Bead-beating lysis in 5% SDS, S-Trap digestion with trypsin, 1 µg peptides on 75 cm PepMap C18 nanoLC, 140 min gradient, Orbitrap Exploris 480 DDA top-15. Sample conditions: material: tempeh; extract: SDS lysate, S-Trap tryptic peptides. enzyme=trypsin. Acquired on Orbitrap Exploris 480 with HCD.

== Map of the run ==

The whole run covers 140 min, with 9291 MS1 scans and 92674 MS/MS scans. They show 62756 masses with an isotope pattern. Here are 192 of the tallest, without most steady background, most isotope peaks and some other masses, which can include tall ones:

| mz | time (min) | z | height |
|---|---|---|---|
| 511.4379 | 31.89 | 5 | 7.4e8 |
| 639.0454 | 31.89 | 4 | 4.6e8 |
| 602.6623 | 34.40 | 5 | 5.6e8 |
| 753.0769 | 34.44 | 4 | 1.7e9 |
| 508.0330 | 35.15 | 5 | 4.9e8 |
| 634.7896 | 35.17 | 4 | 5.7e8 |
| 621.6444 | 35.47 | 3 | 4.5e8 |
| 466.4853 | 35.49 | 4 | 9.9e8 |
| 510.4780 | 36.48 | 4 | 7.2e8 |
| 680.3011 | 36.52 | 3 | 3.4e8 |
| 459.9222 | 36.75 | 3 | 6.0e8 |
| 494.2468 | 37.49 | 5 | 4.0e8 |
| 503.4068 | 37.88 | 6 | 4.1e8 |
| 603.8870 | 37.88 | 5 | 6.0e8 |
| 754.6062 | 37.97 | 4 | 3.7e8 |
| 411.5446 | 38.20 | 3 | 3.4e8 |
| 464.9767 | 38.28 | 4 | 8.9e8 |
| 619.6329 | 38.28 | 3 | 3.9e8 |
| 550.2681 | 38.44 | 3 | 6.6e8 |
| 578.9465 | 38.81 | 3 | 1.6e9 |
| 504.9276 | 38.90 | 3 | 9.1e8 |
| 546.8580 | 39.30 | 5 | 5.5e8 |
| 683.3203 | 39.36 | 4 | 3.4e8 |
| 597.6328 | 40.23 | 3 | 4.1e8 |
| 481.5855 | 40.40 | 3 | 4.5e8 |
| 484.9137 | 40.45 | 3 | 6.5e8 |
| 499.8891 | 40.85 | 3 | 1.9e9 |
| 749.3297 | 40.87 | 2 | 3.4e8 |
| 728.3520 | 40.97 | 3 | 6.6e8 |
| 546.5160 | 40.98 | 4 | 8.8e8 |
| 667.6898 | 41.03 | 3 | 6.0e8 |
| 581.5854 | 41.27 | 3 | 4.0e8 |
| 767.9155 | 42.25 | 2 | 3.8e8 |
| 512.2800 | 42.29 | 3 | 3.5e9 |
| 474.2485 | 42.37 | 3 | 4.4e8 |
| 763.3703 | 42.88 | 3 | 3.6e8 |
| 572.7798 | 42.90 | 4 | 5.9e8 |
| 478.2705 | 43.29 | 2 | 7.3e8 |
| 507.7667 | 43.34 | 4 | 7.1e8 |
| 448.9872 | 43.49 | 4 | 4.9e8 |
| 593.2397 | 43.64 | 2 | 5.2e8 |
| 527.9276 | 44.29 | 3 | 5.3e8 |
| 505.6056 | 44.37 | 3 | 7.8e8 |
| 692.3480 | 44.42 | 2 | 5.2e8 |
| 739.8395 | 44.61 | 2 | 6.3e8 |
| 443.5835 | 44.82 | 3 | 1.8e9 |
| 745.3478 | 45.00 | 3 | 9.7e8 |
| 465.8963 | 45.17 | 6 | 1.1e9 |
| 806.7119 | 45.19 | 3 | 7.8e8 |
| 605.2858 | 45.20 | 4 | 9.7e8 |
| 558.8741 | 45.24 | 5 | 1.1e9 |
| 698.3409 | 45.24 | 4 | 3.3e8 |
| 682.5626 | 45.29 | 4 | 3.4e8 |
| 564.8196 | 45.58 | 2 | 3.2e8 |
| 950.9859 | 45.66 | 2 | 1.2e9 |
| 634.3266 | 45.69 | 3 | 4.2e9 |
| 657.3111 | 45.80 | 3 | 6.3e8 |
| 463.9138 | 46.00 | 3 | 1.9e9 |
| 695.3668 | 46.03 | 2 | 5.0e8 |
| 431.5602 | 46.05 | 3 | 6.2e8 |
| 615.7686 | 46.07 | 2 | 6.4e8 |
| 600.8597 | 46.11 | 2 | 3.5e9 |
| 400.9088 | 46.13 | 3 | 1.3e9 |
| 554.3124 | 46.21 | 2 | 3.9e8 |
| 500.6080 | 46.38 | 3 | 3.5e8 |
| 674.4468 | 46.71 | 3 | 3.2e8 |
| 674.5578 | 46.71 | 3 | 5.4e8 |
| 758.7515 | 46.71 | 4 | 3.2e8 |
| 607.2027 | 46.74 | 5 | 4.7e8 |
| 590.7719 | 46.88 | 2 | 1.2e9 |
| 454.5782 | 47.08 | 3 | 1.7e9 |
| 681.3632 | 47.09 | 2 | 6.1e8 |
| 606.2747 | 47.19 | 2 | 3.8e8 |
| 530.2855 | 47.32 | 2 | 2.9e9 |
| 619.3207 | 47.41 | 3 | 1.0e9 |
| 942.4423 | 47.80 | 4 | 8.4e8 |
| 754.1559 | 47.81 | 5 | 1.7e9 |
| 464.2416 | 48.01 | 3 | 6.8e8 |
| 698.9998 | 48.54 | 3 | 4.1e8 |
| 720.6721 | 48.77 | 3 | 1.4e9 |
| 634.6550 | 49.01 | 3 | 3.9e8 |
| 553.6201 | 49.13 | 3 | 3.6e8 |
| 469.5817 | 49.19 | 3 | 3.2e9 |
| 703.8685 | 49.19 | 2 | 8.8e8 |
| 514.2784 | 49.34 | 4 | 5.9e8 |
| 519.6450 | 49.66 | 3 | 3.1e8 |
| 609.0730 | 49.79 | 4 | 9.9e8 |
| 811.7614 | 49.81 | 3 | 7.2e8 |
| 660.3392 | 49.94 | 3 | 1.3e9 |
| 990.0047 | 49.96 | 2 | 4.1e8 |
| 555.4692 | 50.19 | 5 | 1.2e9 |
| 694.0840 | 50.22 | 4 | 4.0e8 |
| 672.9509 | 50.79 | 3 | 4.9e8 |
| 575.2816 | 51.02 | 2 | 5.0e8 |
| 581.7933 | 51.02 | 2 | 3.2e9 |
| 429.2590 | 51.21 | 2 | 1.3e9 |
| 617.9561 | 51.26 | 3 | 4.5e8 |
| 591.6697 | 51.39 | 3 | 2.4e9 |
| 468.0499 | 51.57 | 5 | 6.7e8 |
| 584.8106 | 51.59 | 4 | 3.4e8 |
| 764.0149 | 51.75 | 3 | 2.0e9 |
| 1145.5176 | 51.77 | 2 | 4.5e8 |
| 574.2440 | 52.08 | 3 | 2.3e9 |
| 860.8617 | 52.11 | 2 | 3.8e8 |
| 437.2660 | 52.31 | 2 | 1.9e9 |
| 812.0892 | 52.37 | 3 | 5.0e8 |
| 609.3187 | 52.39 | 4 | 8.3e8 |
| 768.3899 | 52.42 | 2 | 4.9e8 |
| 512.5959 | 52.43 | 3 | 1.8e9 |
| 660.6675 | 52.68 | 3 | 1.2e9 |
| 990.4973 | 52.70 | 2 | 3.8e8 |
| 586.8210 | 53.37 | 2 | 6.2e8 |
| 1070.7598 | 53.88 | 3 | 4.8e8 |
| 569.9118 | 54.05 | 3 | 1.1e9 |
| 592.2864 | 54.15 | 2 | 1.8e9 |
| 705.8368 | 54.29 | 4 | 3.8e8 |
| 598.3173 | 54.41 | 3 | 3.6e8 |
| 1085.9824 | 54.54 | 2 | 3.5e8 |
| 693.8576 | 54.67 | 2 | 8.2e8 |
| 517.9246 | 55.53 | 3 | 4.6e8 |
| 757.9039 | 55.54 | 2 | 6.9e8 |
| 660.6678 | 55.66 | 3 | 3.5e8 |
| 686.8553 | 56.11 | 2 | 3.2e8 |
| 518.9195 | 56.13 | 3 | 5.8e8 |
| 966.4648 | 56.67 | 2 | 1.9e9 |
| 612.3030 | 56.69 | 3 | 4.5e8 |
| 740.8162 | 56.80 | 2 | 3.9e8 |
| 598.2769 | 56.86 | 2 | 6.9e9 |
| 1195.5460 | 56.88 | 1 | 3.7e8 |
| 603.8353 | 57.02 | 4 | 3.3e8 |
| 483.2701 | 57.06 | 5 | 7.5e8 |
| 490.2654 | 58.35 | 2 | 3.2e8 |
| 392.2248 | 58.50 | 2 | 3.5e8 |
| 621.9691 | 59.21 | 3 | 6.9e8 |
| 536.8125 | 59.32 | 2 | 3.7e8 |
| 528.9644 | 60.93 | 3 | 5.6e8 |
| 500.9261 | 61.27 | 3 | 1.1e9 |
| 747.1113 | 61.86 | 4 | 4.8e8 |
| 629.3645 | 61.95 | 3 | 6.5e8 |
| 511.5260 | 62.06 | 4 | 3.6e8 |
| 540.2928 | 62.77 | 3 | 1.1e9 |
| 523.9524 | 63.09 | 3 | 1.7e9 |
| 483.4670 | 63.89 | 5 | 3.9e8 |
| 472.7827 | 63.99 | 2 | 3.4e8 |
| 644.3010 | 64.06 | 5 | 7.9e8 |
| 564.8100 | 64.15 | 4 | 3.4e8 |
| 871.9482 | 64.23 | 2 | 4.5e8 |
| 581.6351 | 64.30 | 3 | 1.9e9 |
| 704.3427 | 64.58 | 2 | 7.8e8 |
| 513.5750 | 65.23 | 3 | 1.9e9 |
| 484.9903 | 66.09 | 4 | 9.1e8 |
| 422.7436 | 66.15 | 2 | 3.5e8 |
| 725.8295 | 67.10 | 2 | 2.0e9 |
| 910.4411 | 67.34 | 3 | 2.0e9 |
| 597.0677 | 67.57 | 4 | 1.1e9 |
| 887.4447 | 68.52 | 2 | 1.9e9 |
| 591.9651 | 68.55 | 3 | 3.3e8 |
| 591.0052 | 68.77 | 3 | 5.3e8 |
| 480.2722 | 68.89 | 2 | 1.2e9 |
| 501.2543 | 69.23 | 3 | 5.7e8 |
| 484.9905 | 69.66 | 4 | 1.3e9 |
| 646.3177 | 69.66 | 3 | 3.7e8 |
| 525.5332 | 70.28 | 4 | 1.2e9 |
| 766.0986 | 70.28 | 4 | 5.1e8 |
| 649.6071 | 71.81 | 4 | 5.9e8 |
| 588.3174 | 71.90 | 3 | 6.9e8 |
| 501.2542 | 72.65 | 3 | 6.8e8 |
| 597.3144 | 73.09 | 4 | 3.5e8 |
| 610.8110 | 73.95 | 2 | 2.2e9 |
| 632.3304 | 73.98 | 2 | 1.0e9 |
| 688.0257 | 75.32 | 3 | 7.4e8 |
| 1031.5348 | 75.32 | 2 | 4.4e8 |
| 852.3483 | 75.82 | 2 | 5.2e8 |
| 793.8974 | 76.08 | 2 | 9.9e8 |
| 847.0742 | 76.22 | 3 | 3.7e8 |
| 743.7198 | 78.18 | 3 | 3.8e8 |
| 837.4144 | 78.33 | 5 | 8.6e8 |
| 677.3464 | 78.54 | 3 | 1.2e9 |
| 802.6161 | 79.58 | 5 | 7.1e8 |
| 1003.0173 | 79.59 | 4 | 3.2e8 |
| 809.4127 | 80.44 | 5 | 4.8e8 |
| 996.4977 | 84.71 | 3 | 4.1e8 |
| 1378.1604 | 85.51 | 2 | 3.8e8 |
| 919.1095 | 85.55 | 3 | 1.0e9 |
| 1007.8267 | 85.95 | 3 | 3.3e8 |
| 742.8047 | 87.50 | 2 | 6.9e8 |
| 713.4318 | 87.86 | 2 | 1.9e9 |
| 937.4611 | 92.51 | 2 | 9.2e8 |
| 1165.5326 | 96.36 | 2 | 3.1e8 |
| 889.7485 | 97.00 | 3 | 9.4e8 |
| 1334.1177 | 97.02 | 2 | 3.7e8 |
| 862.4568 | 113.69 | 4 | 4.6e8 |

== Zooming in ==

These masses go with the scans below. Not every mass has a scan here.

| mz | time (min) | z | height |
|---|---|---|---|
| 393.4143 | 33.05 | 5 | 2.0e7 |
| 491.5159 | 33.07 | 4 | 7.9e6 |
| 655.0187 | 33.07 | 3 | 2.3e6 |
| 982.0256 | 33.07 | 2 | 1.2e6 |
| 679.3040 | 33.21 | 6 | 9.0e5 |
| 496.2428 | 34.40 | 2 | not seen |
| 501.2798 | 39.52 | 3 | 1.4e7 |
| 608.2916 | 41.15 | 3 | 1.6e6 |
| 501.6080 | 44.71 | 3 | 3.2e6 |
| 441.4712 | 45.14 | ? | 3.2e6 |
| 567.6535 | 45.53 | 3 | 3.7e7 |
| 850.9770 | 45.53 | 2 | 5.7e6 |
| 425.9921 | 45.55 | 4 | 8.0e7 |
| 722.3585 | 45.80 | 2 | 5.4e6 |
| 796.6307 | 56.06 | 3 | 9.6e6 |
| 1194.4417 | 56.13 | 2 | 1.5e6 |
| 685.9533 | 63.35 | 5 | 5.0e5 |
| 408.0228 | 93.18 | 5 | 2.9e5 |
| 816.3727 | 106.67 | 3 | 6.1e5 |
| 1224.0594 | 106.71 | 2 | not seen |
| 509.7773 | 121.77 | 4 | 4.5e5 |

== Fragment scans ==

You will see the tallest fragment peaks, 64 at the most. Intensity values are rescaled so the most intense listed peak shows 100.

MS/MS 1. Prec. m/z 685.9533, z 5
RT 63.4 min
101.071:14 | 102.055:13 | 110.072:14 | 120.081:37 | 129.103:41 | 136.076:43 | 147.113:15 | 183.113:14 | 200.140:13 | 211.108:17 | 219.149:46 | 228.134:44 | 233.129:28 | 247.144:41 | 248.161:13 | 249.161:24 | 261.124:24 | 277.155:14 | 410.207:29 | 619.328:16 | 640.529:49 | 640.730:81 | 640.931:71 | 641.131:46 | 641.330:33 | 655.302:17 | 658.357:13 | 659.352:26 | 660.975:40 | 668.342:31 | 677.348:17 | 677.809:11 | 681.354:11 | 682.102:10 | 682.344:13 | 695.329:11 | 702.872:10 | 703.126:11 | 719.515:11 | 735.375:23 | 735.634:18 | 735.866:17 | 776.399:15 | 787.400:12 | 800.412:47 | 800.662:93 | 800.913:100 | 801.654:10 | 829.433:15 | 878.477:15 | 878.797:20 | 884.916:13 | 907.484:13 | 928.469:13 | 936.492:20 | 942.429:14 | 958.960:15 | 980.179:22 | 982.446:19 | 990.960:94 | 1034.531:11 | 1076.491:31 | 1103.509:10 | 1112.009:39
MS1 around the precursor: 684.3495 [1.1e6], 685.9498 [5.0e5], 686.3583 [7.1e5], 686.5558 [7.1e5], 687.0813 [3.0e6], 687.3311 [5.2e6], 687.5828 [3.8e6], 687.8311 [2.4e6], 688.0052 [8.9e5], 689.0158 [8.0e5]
Peak identities:
ion	m/z
E immonium	102.055
H immonium	110.072
y1-18	129.103
Y immonium	136.076
y1	147.113
a2	200.140
b2-17	211.108
b2	228.134
y2	248.161
y27^5+	640.529
y27^5+ isotope	640.730
y27^5+ 2nd isotope	640.931
y27^5+ 3rd isotope	641.131
p-18^5+	682.344
y14^2+	829.433
y22^3+	878.477
y23^3+	907.484
b16^2+	928.469
y24^3+	936.492
y25^3+	980.179
y26^3+	1034.531
Call: INPYMSSPC[Carbamidomethyl]HIELILSEKEEPVKKEPETK
Estimated confidence: 0.90

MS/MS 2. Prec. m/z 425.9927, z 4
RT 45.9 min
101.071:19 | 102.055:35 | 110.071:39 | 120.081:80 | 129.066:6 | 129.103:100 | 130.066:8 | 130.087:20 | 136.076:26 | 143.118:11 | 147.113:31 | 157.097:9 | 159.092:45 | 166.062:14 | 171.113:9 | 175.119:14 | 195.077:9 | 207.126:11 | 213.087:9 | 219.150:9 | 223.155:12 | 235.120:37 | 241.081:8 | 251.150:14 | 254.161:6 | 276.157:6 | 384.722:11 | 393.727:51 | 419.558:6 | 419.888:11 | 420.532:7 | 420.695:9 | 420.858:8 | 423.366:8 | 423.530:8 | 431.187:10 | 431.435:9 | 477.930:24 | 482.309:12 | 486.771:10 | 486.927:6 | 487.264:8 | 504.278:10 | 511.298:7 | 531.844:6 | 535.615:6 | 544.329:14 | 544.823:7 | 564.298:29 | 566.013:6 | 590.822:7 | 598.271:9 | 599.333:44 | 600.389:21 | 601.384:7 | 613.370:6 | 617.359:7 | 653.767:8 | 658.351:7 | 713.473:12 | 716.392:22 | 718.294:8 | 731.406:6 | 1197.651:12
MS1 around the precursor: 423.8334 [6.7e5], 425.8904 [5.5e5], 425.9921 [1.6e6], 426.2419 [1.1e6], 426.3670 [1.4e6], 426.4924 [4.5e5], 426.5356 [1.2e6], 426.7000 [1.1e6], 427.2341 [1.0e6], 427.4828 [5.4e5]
Peak identities:
ion	m/z
Q immonium	101.071
H immonium	110.071
y1-18	129.103
y1-17	130.087
a2	143.118
y1	147.113
b2	171.113
y12^3+	477.930
y4	504.278
b11-17^2+	590.822
b11^2+	599.333
y5	617.359
y12^2+	716.392
y6	731.406
Call: LGVPHPLQQNLNKDK
Estimated confidence: 0.90

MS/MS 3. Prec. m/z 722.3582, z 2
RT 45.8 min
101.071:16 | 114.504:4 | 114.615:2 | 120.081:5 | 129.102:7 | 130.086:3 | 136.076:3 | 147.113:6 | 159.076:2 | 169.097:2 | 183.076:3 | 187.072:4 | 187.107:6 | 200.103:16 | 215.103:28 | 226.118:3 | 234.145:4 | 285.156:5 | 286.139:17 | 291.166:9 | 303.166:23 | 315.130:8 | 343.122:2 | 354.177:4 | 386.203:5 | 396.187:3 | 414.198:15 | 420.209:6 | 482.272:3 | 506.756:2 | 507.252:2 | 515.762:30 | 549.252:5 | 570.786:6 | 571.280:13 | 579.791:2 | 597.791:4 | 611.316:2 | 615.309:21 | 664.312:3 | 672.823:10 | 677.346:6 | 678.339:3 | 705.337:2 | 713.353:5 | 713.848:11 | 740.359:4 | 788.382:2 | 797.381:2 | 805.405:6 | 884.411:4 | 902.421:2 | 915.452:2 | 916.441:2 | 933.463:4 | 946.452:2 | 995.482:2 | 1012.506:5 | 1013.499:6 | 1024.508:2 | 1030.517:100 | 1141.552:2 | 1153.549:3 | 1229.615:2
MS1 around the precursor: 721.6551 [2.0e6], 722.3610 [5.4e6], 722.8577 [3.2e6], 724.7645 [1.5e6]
Peak identities:
ion	m/z
Q immonium	101.071
y1-18	129.102
y1-17	130.086
y1	147.113
internal-DA-28	159.076
internal-DA	187.072
a2	187.107
internal-AQ	200.103
b2	215.103
internal-QP	226.118
y2	234.145
b3	286.139
y3	291.166
internal-DAQ	315.130
internal-QPQ	354.177
a4	386.203
b4-18	396.187
b4	414.198
y4	420.209
internal-PQQK	482.272
y9-18^2+	506.756
y9-17^2+	507.252
y9^2+	515.762
y5	549.252
y10-18^2+	570.786
y10-17^2+	571.280
y10^2+	579.791
internal-PQQKE	611.316
y11^2+	615.309
y12-17^2+	664.312
y12^2+	672.823
y6	677.346
p-18^2+	713.353
p-17^2+	713.848
internal-PQQKEE	740.359
y7-17	788.382
y7	805.405
y8-18	915.452
y8-17	916.441
y8	933.463
y9-18	1012.506
y9-17	1013.499
b9	1024.508
y9	1030.517
y10-17	1141.552
b10	1153.549
y11	1229.615
Call: VDAQPQQKEEGSK
Estimated confidence: 0.99

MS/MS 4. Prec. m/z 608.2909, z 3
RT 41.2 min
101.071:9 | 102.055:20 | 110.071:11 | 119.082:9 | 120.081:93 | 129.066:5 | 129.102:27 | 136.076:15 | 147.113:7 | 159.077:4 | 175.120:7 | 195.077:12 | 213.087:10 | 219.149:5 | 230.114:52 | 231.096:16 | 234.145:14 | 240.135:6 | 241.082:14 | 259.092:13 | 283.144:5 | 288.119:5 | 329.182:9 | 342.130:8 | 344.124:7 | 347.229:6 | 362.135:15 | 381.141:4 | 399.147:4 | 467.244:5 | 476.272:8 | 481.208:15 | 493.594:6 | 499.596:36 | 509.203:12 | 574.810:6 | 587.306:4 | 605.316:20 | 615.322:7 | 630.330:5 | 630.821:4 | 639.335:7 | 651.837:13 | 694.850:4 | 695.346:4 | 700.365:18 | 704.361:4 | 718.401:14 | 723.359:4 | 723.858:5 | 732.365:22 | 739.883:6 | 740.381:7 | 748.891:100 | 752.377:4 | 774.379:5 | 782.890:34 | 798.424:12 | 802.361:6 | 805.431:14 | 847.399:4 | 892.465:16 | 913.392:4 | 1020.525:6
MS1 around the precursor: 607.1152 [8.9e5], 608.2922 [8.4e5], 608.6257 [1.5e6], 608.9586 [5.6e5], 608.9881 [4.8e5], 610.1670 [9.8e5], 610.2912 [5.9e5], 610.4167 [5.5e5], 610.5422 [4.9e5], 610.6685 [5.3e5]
Peak identities:
ion	m/z
Q immonium	101.071
a1	102.055
y1-18	129.102
y1	147.113
a2	231.096
y2	234.145
b2-18	241.082
b2	259.092
internal-ETG	288.119
b3-18	342.130
y3	347.229
b4-18	399.147
y4	476.272
y10^2+	574.810
y5-18	587.306
y5	605.316
y11-18^2+	630.330
y11-17^2+	630.821
y11^2+	639.335
y12-18^2+	694.850
y12-17^2+	695.346
y6	718.401
y13-18^2+	723.359
y13-17^2+	723.858
y13^2+	732.365
y14-17^2+	774.379
y14^2+	782.890
y7	805.431
y15^2+	847.399
y8	892.465
b8-18	913.392
y9	1020.525
Call: EETGEEKQSSLEEISK
Estimated confidence: 0.99

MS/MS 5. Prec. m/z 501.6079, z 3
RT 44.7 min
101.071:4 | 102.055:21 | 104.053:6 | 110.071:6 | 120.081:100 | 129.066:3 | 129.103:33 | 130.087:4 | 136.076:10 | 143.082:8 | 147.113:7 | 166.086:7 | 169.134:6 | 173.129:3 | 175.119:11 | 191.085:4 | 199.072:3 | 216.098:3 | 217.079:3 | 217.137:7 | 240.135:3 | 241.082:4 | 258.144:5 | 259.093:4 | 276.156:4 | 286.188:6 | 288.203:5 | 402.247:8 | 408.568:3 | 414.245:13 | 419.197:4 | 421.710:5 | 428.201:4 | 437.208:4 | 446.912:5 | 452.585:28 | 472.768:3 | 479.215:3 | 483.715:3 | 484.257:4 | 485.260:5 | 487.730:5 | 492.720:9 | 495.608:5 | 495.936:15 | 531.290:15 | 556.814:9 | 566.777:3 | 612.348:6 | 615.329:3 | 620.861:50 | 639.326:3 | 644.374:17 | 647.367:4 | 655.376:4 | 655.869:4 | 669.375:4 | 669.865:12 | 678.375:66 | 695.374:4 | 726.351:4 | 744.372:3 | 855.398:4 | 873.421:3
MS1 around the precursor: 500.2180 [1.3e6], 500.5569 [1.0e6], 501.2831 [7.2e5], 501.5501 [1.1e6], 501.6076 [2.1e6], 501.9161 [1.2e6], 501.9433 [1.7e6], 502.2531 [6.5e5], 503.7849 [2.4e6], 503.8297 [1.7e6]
Peak identities:
ion	m/z
Q immonium	101.071
E immonium	102.055
F immonium	120.081
y1	175.119
y2	288.203
y3	402.247
y10^3+	414.245
b7-17^2+	421.710
y11^3+	452.585
p-18^3+	495.608
p-17^3+	495.936
y4	531.290
y9^2+	556.814
y10-17^2+	612.348
y10^2+	620.861
y5	644.374
y11-18^2+	669.375
y11-17^2+	669.865
y11^2+	678.375
internal-PQLENL	695.374
Call: FN[Deamidated]KRSPQLENLR
Estimated confidence: 0.99

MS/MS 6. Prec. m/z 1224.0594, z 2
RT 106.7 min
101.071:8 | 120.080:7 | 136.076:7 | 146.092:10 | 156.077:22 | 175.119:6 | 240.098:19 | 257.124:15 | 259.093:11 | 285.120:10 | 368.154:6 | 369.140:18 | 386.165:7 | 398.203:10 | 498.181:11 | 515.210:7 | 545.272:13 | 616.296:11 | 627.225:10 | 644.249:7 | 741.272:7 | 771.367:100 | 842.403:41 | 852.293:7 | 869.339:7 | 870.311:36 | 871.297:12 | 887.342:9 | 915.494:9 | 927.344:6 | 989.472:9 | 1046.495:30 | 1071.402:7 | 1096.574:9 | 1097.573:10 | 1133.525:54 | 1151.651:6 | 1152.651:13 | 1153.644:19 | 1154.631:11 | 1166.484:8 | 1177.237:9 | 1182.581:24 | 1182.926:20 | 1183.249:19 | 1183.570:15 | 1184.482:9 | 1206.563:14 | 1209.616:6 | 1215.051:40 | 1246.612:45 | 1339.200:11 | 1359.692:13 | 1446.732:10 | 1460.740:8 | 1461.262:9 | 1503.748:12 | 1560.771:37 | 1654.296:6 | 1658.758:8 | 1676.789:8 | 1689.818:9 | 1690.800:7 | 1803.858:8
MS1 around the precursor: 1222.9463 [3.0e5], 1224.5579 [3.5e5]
Peak identities:
ion	m/z
a1	101.071
F immonium	120.080
y1	156.077
b2-17	240.098
b2	257.124
internal-EE	259.093
y2	285.120
b3-18	368.154
b3-17	369.140
b3	386.165
y3	398.203
b4-17	498.181
b4	515.210
y4	545.272
internal-PEFLE	616.296
b5-17	627.225
b5	644.249
b6-17	741.272
y6	771.367
y7	842.403
b7-17	870.311
b7	887.342
y8	989.472
y9	1046.495
y10	1133.525
b11-17	1184.482
p-18^2+	1215.051
y11	1246.612
y12	1359.692
y13	1446.732
y14	1503.748
y15	1560.771
y16	1689.818
y17	1803.858
Call: QQEEENEGGSILSGFAPEFLEH
Estimated confidence: 0.99

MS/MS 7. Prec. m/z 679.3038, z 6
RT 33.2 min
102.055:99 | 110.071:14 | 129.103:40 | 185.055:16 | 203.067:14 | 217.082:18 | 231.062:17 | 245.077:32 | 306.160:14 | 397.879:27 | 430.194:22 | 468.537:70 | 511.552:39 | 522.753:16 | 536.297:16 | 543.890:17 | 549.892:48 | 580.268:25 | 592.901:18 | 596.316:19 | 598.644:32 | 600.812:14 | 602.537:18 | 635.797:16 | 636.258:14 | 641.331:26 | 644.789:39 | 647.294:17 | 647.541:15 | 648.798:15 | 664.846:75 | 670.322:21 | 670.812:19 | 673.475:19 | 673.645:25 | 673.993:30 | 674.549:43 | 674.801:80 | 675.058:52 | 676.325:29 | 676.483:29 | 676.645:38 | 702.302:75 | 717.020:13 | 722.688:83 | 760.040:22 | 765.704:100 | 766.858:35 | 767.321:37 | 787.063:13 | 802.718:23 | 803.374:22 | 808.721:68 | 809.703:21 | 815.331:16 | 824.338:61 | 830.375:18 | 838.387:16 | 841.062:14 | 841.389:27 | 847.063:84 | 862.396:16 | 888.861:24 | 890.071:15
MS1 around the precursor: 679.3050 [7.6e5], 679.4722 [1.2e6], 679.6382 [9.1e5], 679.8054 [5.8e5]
Peak identities:
ion	m/z
E immonium	102.055
H immonium	110.071
internal-DD-28	203.067
internal-ED-28	217.082
internal-DD	231.062
internal-ED	245.077
y10^3+	397.879
b11^3+	430.194
b12^3+	468.537
b13^3+	511.552
b9^2+	522.753
b14^3+	549.892
b10^2+	580.268
y10^2+	596.316
y15^3+	598.644
y16^3+	641.331
b11^2+	644.789
y11^2+	664.846
b12^2+	702.302
y18^3+	722.688
y19^3+	765.704
y20^3+	808.721
b14-18^2+	815.331
b14^2+	824.338
y21^3+	847.063
b15^2+	888.861
y22^3+	890.071
Call: RPSHGKHEDDEDEDEEEDQPRPDHPPQRPSRPEQ
Estimated confidence: 0.90

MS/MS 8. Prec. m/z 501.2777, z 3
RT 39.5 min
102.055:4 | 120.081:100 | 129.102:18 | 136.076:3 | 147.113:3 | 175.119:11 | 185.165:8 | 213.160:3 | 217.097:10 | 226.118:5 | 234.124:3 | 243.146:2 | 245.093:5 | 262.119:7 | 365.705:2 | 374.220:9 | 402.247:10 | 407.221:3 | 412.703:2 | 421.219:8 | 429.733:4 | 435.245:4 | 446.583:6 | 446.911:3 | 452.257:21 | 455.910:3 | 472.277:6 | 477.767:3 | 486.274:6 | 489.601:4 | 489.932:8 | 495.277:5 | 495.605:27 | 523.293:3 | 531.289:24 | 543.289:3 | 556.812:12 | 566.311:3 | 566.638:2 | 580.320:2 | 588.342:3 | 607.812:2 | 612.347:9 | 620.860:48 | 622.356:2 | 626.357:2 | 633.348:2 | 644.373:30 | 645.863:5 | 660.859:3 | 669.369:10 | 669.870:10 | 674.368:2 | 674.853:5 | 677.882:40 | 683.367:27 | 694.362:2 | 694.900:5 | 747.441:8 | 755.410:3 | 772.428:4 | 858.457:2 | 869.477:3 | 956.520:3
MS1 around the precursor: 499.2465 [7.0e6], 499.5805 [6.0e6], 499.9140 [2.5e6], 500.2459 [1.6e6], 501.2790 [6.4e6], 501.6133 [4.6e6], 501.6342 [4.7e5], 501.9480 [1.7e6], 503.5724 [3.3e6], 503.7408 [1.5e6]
Against scan 5, the neutral mass is about 0.99 Da lighter. Shared peaks include scan 5's y1, y3, y4, y5, y9^2+ and y10^2+. Moved by the same mass, divided by the ion's charge: that scan's y11^2+ to 677.882, y11^3+ to 452.257.
Peak identities:
ion	m/z
E immonium	102.055
F immonium	120.081
y1	175.119
internal-PQ	226.118
a2	234.124
internal-NK	243.146
b2-17	245.093
b2	262.119
b6^2+	365.705
y3	402.247
b7-17^2+	421.219
b7^2+	429.733
y7^2+	435.245
y11^3+	452.257
b8-17^2+	477.767
b8^2+	486.274
p-18^3+	495.277
p-17^3+	495.605
y4	531.289
y9^2+	556.812
b10^2+	607.812
y10-17^2+	612.347
y10^2+	620.860
y5-18	626.357
b5	633.348
y5	644.373
y11-17^2+	669.369
y11-17^2+ isotope	669.870
y11^2+	677.882
y6-17	755.410
y6	772.428
b7	858.457
y7	869.477
y8	956.520
Call: FNKRSPQLENLR
Estimated confidence: 0.99

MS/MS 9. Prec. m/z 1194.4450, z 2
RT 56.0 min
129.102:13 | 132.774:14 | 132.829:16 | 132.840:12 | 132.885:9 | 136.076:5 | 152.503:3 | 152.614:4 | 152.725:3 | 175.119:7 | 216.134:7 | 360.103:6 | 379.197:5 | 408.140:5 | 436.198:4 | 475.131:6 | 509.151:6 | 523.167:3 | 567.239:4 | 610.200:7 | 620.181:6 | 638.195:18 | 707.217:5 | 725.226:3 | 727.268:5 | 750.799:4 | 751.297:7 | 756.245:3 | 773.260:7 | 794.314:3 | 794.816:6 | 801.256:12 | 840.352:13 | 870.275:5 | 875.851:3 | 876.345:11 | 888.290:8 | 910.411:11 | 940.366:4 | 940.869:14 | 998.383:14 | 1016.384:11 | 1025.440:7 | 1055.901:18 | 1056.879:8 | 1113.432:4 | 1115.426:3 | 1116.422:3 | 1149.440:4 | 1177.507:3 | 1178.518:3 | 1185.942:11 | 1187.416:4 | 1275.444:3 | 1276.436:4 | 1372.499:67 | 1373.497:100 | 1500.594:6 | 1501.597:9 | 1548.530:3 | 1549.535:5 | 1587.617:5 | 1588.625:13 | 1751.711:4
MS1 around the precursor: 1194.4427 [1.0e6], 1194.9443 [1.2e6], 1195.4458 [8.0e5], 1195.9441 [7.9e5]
Peak identities:
ion	m/z
Y immonium	136.076
y1	175.119
internal-SK	216.134
internal-DDE	360.103
internal-YSK	379.197
internal-DEY	408.140
y3	436.198
internal-DDDE	475.131
b4	509.151
internal-DDEY	523.167
y4	567.239
a5	610.200
b5-18	620.181
b5	638.195
y5	727.268
y11^2+	750.799
y11^2+ isotope	751.297
a6	773.260
y12^2+	794.314
y12^2+ isotope	794.816
b6	801.256
y6	840.352
b7-18	870.275
y13^2+	875.851
b7	888.290
y14^2+	940.366
b8-18	998.383
b8	1016.384
b9	1113.432
y9	1275.444
y9 isotope	1276.436
y10	1372.499
y10 isotope	1373.497
y11	1500.594
y11 isotope	1501.597
b12	1548.530
b12 isotope	1549.535
y12	1587.617
Call: YDDDEYSKPC[Carbamidomethyl]C[Carbamidomethyl]DLC[Carbamidomethyl]MC[Carbamidomethyl]TR
Estimated confidence: 0.99

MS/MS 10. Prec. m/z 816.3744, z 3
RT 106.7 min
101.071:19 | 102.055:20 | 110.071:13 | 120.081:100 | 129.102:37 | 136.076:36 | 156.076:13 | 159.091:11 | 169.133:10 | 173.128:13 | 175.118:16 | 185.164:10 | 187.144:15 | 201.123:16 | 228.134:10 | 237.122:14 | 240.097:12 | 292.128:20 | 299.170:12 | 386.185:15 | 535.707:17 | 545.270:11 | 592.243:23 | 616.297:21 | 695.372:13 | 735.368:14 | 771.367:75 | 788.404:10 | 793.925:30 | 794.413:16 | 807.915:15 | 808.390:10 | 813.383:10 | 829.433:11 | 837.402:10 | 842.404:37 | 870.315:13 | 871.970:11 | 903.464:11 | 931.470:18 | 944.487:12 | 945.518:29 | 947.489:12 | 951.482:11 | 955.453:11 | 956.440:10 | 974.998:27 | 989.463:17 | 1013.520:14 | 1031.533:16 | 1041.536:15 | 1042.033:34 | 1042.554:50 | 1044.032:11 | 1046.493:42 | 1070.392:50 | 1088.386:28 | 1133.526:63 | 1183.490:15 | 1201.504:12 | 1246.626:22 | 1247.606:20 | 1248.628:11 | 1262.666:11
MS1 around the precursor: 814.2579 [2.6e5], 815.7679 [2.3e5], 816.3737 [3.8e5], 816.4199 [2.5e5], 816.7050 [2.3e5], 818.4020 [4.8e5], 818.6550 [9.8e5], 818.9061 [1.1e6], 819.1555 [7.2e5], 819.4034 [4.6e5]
The same neutral mass as scan 6, at another charge and at about the same time. Shared peaks include that scan's y1, y4, y6, y7, y8, y9 and y10.
Peak identities:
ion	m/z
a1	101.071
E immonium	102.055
H immonium	110.071
F immonium	120.081
y1	156.076
b2-17	240.097
internal-SGF	292.128
y6^2+	386.185
y4	545.270
internal-PEFLE	616.297
y6	771.367
y7	842.404
b7-17	870.315
y8	989.463
y9	1046.493
b10-18	1070.392
y10	1133.526
b11-18	1183.490
b11	1201.504
Call: QQEEENEGGSILSGFAPEFLEH
Estimated confidence: 0.90

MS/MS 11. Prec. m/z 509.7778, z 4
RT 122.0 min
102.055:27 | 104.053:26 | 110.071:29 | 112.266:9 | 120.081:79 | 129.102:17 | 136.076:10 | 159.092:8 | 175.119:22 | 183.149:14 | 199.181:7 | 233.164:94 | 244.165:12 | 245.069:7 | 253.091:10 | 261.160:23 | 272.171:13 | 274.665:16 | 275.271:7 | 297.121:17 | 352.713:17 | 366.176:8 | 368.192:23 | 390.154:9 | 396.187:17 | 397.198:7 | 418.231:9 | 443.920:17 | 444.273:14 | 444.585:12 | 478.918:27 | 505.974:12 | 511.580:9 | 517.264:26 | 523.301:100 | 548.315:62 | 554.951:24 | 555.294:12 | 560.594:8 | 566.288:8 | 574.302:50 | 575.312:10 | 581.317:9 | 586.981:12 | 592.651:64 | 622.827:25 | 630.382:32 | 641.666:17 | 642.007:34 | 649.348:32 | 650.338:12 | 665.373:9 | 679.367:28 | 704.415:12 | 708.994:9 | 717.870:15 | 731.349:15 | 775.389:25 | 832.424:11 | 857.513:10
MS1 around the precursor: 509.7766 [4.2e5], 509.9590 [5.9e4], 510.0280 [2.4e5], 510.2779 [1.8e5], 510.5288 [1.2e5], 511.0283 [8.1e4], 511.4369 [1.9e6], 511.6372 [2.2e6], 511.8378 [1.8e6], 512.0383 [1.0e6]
Peak identities:
ion	m/z
M immonium	104.053
H immonium	110.071
F immonium	120.081
Y immonium	136.076
y1	175.119
a2	233.164
internal-DH	253.091
b2	261.160
y5^2+	352.713
internal-LDH	366.176
internal-DHH	390.154
y6^2+	418.231
y11^3+	478.918
y12^3+	517.264
y8^2+	523.301
y13^3+	554.951
y14^3+	592.651
y15^3+	641.666
y10^2+	649.348
p^3+	679.367
y5	704.415
y11^2+	717.870
y12^2+	775.389
Call: LFLLDHHDPIMPYLRR
Estimated confidence: 0.99

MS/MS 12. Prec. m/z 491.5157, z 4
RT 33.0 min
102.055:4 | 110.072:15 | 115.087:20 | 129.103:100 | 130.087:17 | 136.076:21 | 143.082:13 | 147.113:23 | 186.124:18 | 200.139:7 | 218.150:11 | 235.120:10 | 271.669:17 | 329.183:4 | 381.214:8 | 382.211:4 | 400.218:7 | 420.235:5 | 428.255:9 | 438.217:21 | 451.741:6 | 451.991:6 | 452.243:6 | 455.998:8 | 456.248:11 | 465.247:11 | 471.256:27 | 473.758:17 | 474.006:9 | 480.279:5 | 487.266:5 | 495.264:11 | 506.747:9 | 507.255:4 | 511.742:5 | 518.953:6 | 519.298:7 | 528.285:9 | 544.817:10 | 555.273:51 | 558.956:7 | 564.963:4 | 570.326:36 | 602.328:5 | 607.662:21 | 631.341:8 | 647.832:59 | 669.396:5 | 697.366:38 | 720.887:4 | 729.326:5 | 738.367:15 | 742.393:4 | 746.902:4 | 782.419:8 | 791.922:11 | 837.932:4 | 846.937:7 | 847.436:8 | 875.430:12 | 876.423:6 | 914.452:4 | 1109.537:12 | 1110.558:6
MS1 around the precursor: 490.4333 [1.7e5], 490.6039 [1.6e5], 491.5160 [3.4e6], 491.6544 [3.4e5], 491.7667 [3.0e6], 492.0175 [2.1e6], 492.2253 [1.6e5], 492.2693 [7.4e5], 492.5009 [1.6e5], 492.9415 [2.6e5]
Peak identities:
ion	m/z
E immonium	102.055
H immonium	110.072
a2	115.087
y1-18	129.103
y1-17	130.087
Y immonium	136.076
b2	143.082
y1	147.113
internal-GK	186.124
y2-18	200.139
y2	218.150
internal-PH	235.120
internal-AKE	329.183
y3	381.214
b4-18	382.211
b4	400.218
internal-GKPH	420.235
y7^2+	438.217
b13^3+	452.243
y16^4+	455.998
y16^4+ isotope	456.248
y12^3+	465.247
b5	471.256
y17^4+	473.758
y17^4+ isotope	474.006
y4	480.279
b14^3+	495.264
y8^2+	506.747
b15^3+	528.285
b11^2+	544.817
y9^2+	555.273
y15^3+	564.963
b6	570.326
y16^3+	607.662
y17^3+	631.341
y11^2+	647.832
b7	669.396
y12^2+	697.366
y6	738.367
b14^2+	742.393
y13^2+	746.902
y14^2+	782.419
b15^2+	791.922
y15-18^2+	837.932
y15^2+	846.937
y15^2+ isotope	847.436
y7	875.430
y9	1109.537
Call: AAKEAVVGKPHHEEVYAK
Estimated confidence: 0.99

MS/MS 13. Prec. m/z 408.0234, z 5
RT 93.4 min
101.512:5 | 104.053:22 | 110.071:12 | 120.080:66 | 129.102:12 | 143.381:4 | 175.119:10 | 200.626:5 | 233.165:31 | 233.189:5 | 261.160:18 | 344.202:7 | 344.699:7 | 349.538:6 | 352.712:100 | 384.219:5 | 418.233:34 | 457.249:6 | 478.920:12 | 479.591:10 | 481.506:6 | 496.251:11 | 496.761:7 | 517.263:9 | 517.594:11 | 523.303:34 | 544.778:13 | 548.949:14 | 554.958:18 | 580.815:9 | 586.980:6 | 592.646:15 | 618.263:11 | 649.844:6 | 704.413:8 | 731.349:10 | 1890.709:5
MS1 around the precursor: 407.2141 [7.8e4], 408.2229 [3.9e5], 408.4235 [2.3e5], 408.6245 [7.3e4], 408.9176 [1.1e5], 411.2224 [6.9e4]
The same neutral mass as scan 11, at another charge, but 29 min earlier. The peaks in common include scan 11's y5, y5^2+, y6^2+, y8^2+, y11^3+, y12^3+, y13^3+ and y14^3+.
Peak identities:
ion	m/z
M immonium	104.053
H immonium	110.071
F immonium	120.080
y1	175.119
a2	233.165
b2	261.160
y5-17^2+	344.202
y5^2+	352.712
y6^2+	418.233
y11^3+	478.920
b8^2+	496.251
y12^3+	517.263
y12^3+ isotope	517.594
y8^2+	523.303
b9^2+	544.778
y13^3+	554.958
y9^2+	580.815
y14^3+	592.646
y5	704.413
Call: LFLLDHHDPIMPYLRR
Estimated confidence: 0.99

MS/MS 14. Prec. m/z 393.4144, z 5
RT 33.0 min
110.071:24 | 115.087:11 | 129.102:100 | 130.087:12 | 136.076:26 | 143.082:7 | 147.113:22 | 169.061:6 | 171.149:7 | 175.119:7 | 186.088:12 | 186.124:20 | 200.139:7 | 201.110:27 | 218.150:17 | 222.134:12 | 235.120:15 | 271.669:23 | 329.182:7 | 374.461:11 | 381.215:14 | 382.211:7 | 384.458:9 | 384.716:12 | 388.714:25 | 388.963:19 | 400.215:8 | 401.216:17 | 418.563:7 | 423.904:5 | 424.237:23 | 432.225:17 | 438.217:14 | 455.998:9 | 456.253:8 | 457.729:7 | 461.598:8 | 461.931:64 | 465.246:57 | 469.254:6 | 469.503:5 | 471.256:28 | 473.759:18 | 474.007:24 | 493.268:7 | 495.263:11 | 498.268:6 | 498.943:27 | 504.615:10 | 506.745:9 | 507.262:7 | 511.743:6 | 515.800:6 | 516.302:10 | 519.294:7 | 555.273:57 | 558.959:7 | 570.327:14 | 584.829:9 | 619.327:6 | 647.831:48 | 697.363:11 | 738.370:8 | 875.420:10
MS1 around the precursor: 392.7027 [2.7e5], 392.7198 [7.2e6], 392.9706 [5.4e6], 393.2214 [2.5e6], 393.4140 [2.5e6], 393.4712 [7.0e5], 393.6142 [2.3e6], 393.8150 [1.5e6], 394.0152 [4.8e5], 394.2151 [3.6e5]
Same neutral mass as scan 12, in a different charge state and at about the same time. The peaks in common include scan 12's y6, y7, y7^2+, y8^2+, y9^2+, y11^2+, y12^2+ and y12^3+.
Peak identities:
ion	m/z
H immonium	110.071
a2	115.087
y1-18	129.102
y1-17	130.087
Y immonium	136.076
b2	143.082
y1	147.113
internal-GK	186.124
y2-18	200.139
y2	218.150
internal-PH	235.120
internal-AKE	329.182
y3	381.215
b4-18	382.211
b4	400.215
y11^3+	432.225
y7^2+	438.217
y12^3+	465.246
b5	471.256
b14^3+	495.263
y13^3+	498.268
y8^2+	506.745
y9^2+	555.273
b6	570.327
y10^2+	619.327
y11^2+	647.831
y12^2+	697.363
y6	738.370
y7	875.420
Call: AAKEAVVGKPHHEEVYAK
Estimated confidence: 0.99

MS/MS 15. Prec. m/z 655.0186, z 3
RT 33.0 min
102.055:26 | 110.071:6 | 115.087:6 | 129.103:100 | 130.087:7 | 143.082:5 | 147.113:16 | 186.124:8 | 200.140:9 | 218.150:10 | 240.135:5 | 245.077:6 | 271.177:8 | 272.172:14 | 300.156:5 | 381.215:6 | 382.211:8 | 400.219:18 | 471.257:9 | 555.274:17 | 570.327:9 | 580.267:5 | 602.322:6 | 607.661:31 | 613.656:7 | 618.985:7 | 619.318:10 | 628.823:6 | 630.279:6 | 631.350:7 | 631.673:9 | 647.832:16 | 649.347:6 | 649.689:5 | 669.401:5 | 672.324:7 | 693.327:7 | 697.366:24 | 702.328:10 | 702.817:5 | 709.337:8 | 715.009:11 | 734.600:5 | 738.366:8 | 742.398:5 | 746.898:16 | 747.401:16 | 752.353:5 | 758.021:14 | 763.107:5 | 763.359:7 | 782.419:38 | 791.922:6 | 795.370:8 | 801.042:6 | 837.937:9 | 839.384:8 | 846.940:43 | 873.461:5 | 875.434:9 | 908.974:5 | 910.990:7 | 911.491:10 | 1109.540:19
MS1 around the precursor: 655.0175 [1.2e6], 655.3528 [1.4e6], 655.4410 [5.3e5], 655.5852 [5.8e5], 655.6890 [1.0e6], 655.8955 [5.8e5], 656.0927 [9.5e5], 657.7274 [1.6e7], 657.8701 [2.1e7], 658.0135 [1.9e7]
The same neutral mass as scan 12, at another charge and at about the same time. Recurring here: that scan's y9, y9^2+, y11^2+, y12^2+, y13^2+, y14^2+, y15^2+ and y16^3+.
Peak identities:
ion	m/z
E immonium	102.055
H immonium	110.071
a2	115.087
y1-18	129.103
y1-17	130.087
b2	143.082
y1	147.113
internal-GK	186.124
y2-18	200.140
y2	218.150
b3	271.177
internal-EAV	300.156
y3	381.215
b4-18	382.211
b4	400.219
b5	471.257
y9^2+	555.274
b6	570.327
y16^3+	607.661
y10^2+	619.318
y11^2+	647.832
p-17^3+	649.347
y12^2+	697.366
y6	738.366
y13^2+	746.898
y13^2+ isotope	747.401
y14^2+	782.419
b15^2+	791.922
y15-18^2+	837.937
y15^2+	846.940
b16^2+	873.461
y7	875.434
b17^2+	908.974
y16^2+	910.990
y16^2+ isotope	911.491
y9	1109.540
Call: AAKEAVVGKPHHEEVYAK
Estimated confidence: 0.99

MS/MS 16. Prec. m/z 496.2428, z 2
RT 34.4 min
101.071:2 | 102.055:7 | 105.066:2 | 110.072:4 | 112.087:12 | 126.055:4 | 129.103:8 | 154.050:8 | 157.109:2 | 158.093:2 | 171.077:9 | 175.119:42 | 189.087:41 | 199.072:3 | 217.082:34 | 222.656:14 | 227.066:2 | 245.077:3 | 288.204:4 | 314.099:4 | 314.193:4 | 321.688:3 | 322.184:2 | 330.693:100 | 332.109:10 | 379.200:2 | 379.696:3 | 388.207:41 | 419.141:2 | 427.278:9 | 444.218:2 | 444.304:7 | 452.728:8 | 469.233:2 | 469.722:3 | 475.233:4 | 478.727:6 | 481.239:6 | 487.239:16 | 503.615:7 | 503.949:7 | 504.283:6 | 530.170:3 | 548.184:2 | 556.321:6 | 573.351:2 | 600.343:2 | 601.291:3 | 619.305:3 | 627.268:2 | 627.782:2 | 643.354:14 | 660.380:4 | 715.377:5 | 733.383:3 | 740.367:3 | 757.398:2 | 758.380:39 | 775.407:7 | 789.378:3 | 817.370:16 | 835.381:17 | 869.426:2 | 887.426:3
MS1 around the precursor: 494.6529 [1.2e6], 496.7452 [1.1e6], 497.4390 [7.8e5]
Peak identities:
ion	m/z
E immonium	102.055
R-17 immonium	112.087
y1-18	157.109
y1-17	158.093
y1	175.119
a2	189.087
b2-18	199.072
b2	217.082
internal-ED-18	227.066
internal-ED	245.077
b3-18	314.099
y2-17	314.193
y5-18^2+	321.688
y5-17^2+	322.184
y5^2+	330.693
b3	332.109
y6-18^2+	379.200
y6-17^2+	379.696
y6^2+	388.207
b4	419.141
y3-17	427.278
y7-17^2+	444.218
y3	444.304
y7^2+	452.728
p-18^2+	487.239
b5-18	530.170
b5	548.184
y4-17	556.321
y4	573.351
y5-17	643.354
y5	660.380
y6-18	757.398
y6-17	758.380
y6	775.407
a7	789.378
b7	817.370
y7-17	887.426
Call: SEDSELRR
Estimated confidence: 0.99

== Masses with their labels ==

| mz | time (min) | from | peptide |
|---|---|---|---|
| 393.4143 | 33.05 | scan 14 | AAKEAVVGKPHHEEVYAK |
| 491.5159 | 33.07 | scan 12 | AAKEAVVGKPHHEEVYAK |
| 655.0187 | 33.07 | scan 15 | AAKEAVVGKPHHEEVYAK |
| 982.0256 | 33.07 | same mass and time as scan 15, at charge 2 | AAKEAVVGKPHHEEVYAK |
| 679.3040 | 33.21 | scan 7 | RPSHGKHEDDEDEDEEEDQPRPDHPPQRPSRPEQ |
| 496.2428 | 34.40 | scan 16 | SEDSELRR |
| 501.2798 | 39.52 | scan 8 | FNKRSPQLENLR |
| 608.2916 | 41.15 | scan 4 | EETGEEKQSSLEEISK |
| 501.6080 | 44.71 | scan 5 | FN[Deamidated]KRSPQLENLR |
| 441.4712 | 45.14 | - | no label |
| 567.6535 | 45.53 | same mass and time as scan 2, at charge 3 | LGVPHPLQQNLNKDK |
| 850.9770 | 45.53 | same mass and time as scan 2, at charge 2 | LGVPHPLQQNLNKDK |
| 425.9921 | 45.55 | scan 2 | LGVPHPLQQNLNKDK |
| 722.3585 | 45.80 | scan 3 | VDAQPQQKEEGSK |
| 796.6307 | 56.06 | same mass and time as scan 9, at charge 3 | YDDDEYSKPC[Carbamidomethyl]C[Carbamidomethyl]DLC[Carbamidomethyl]MC[Carbamidomethyl]TR |
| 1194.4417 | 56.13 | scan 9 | YDDDEYSKPC[Carbamidomethyl]C[Carbamidomethyl]DLC[Carbamidomethyl]MC[Carbamidomethyl]TR |
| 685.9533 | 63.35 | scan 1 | INPYMSSPC[Carbamidomethyl]HIELILSEKEEPVKKEPETK |
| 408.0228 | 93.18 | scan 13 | LFLLDHHDPIMPYLRR |
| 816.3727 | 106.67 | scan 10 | QQEEENEGGSILSGFAPEFLEH |
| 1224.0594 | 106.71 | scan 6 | QQEEENEGGSILSGFAPEFLEH |
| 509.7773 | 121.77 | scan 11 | LFLLDHHDPIMPYLRR |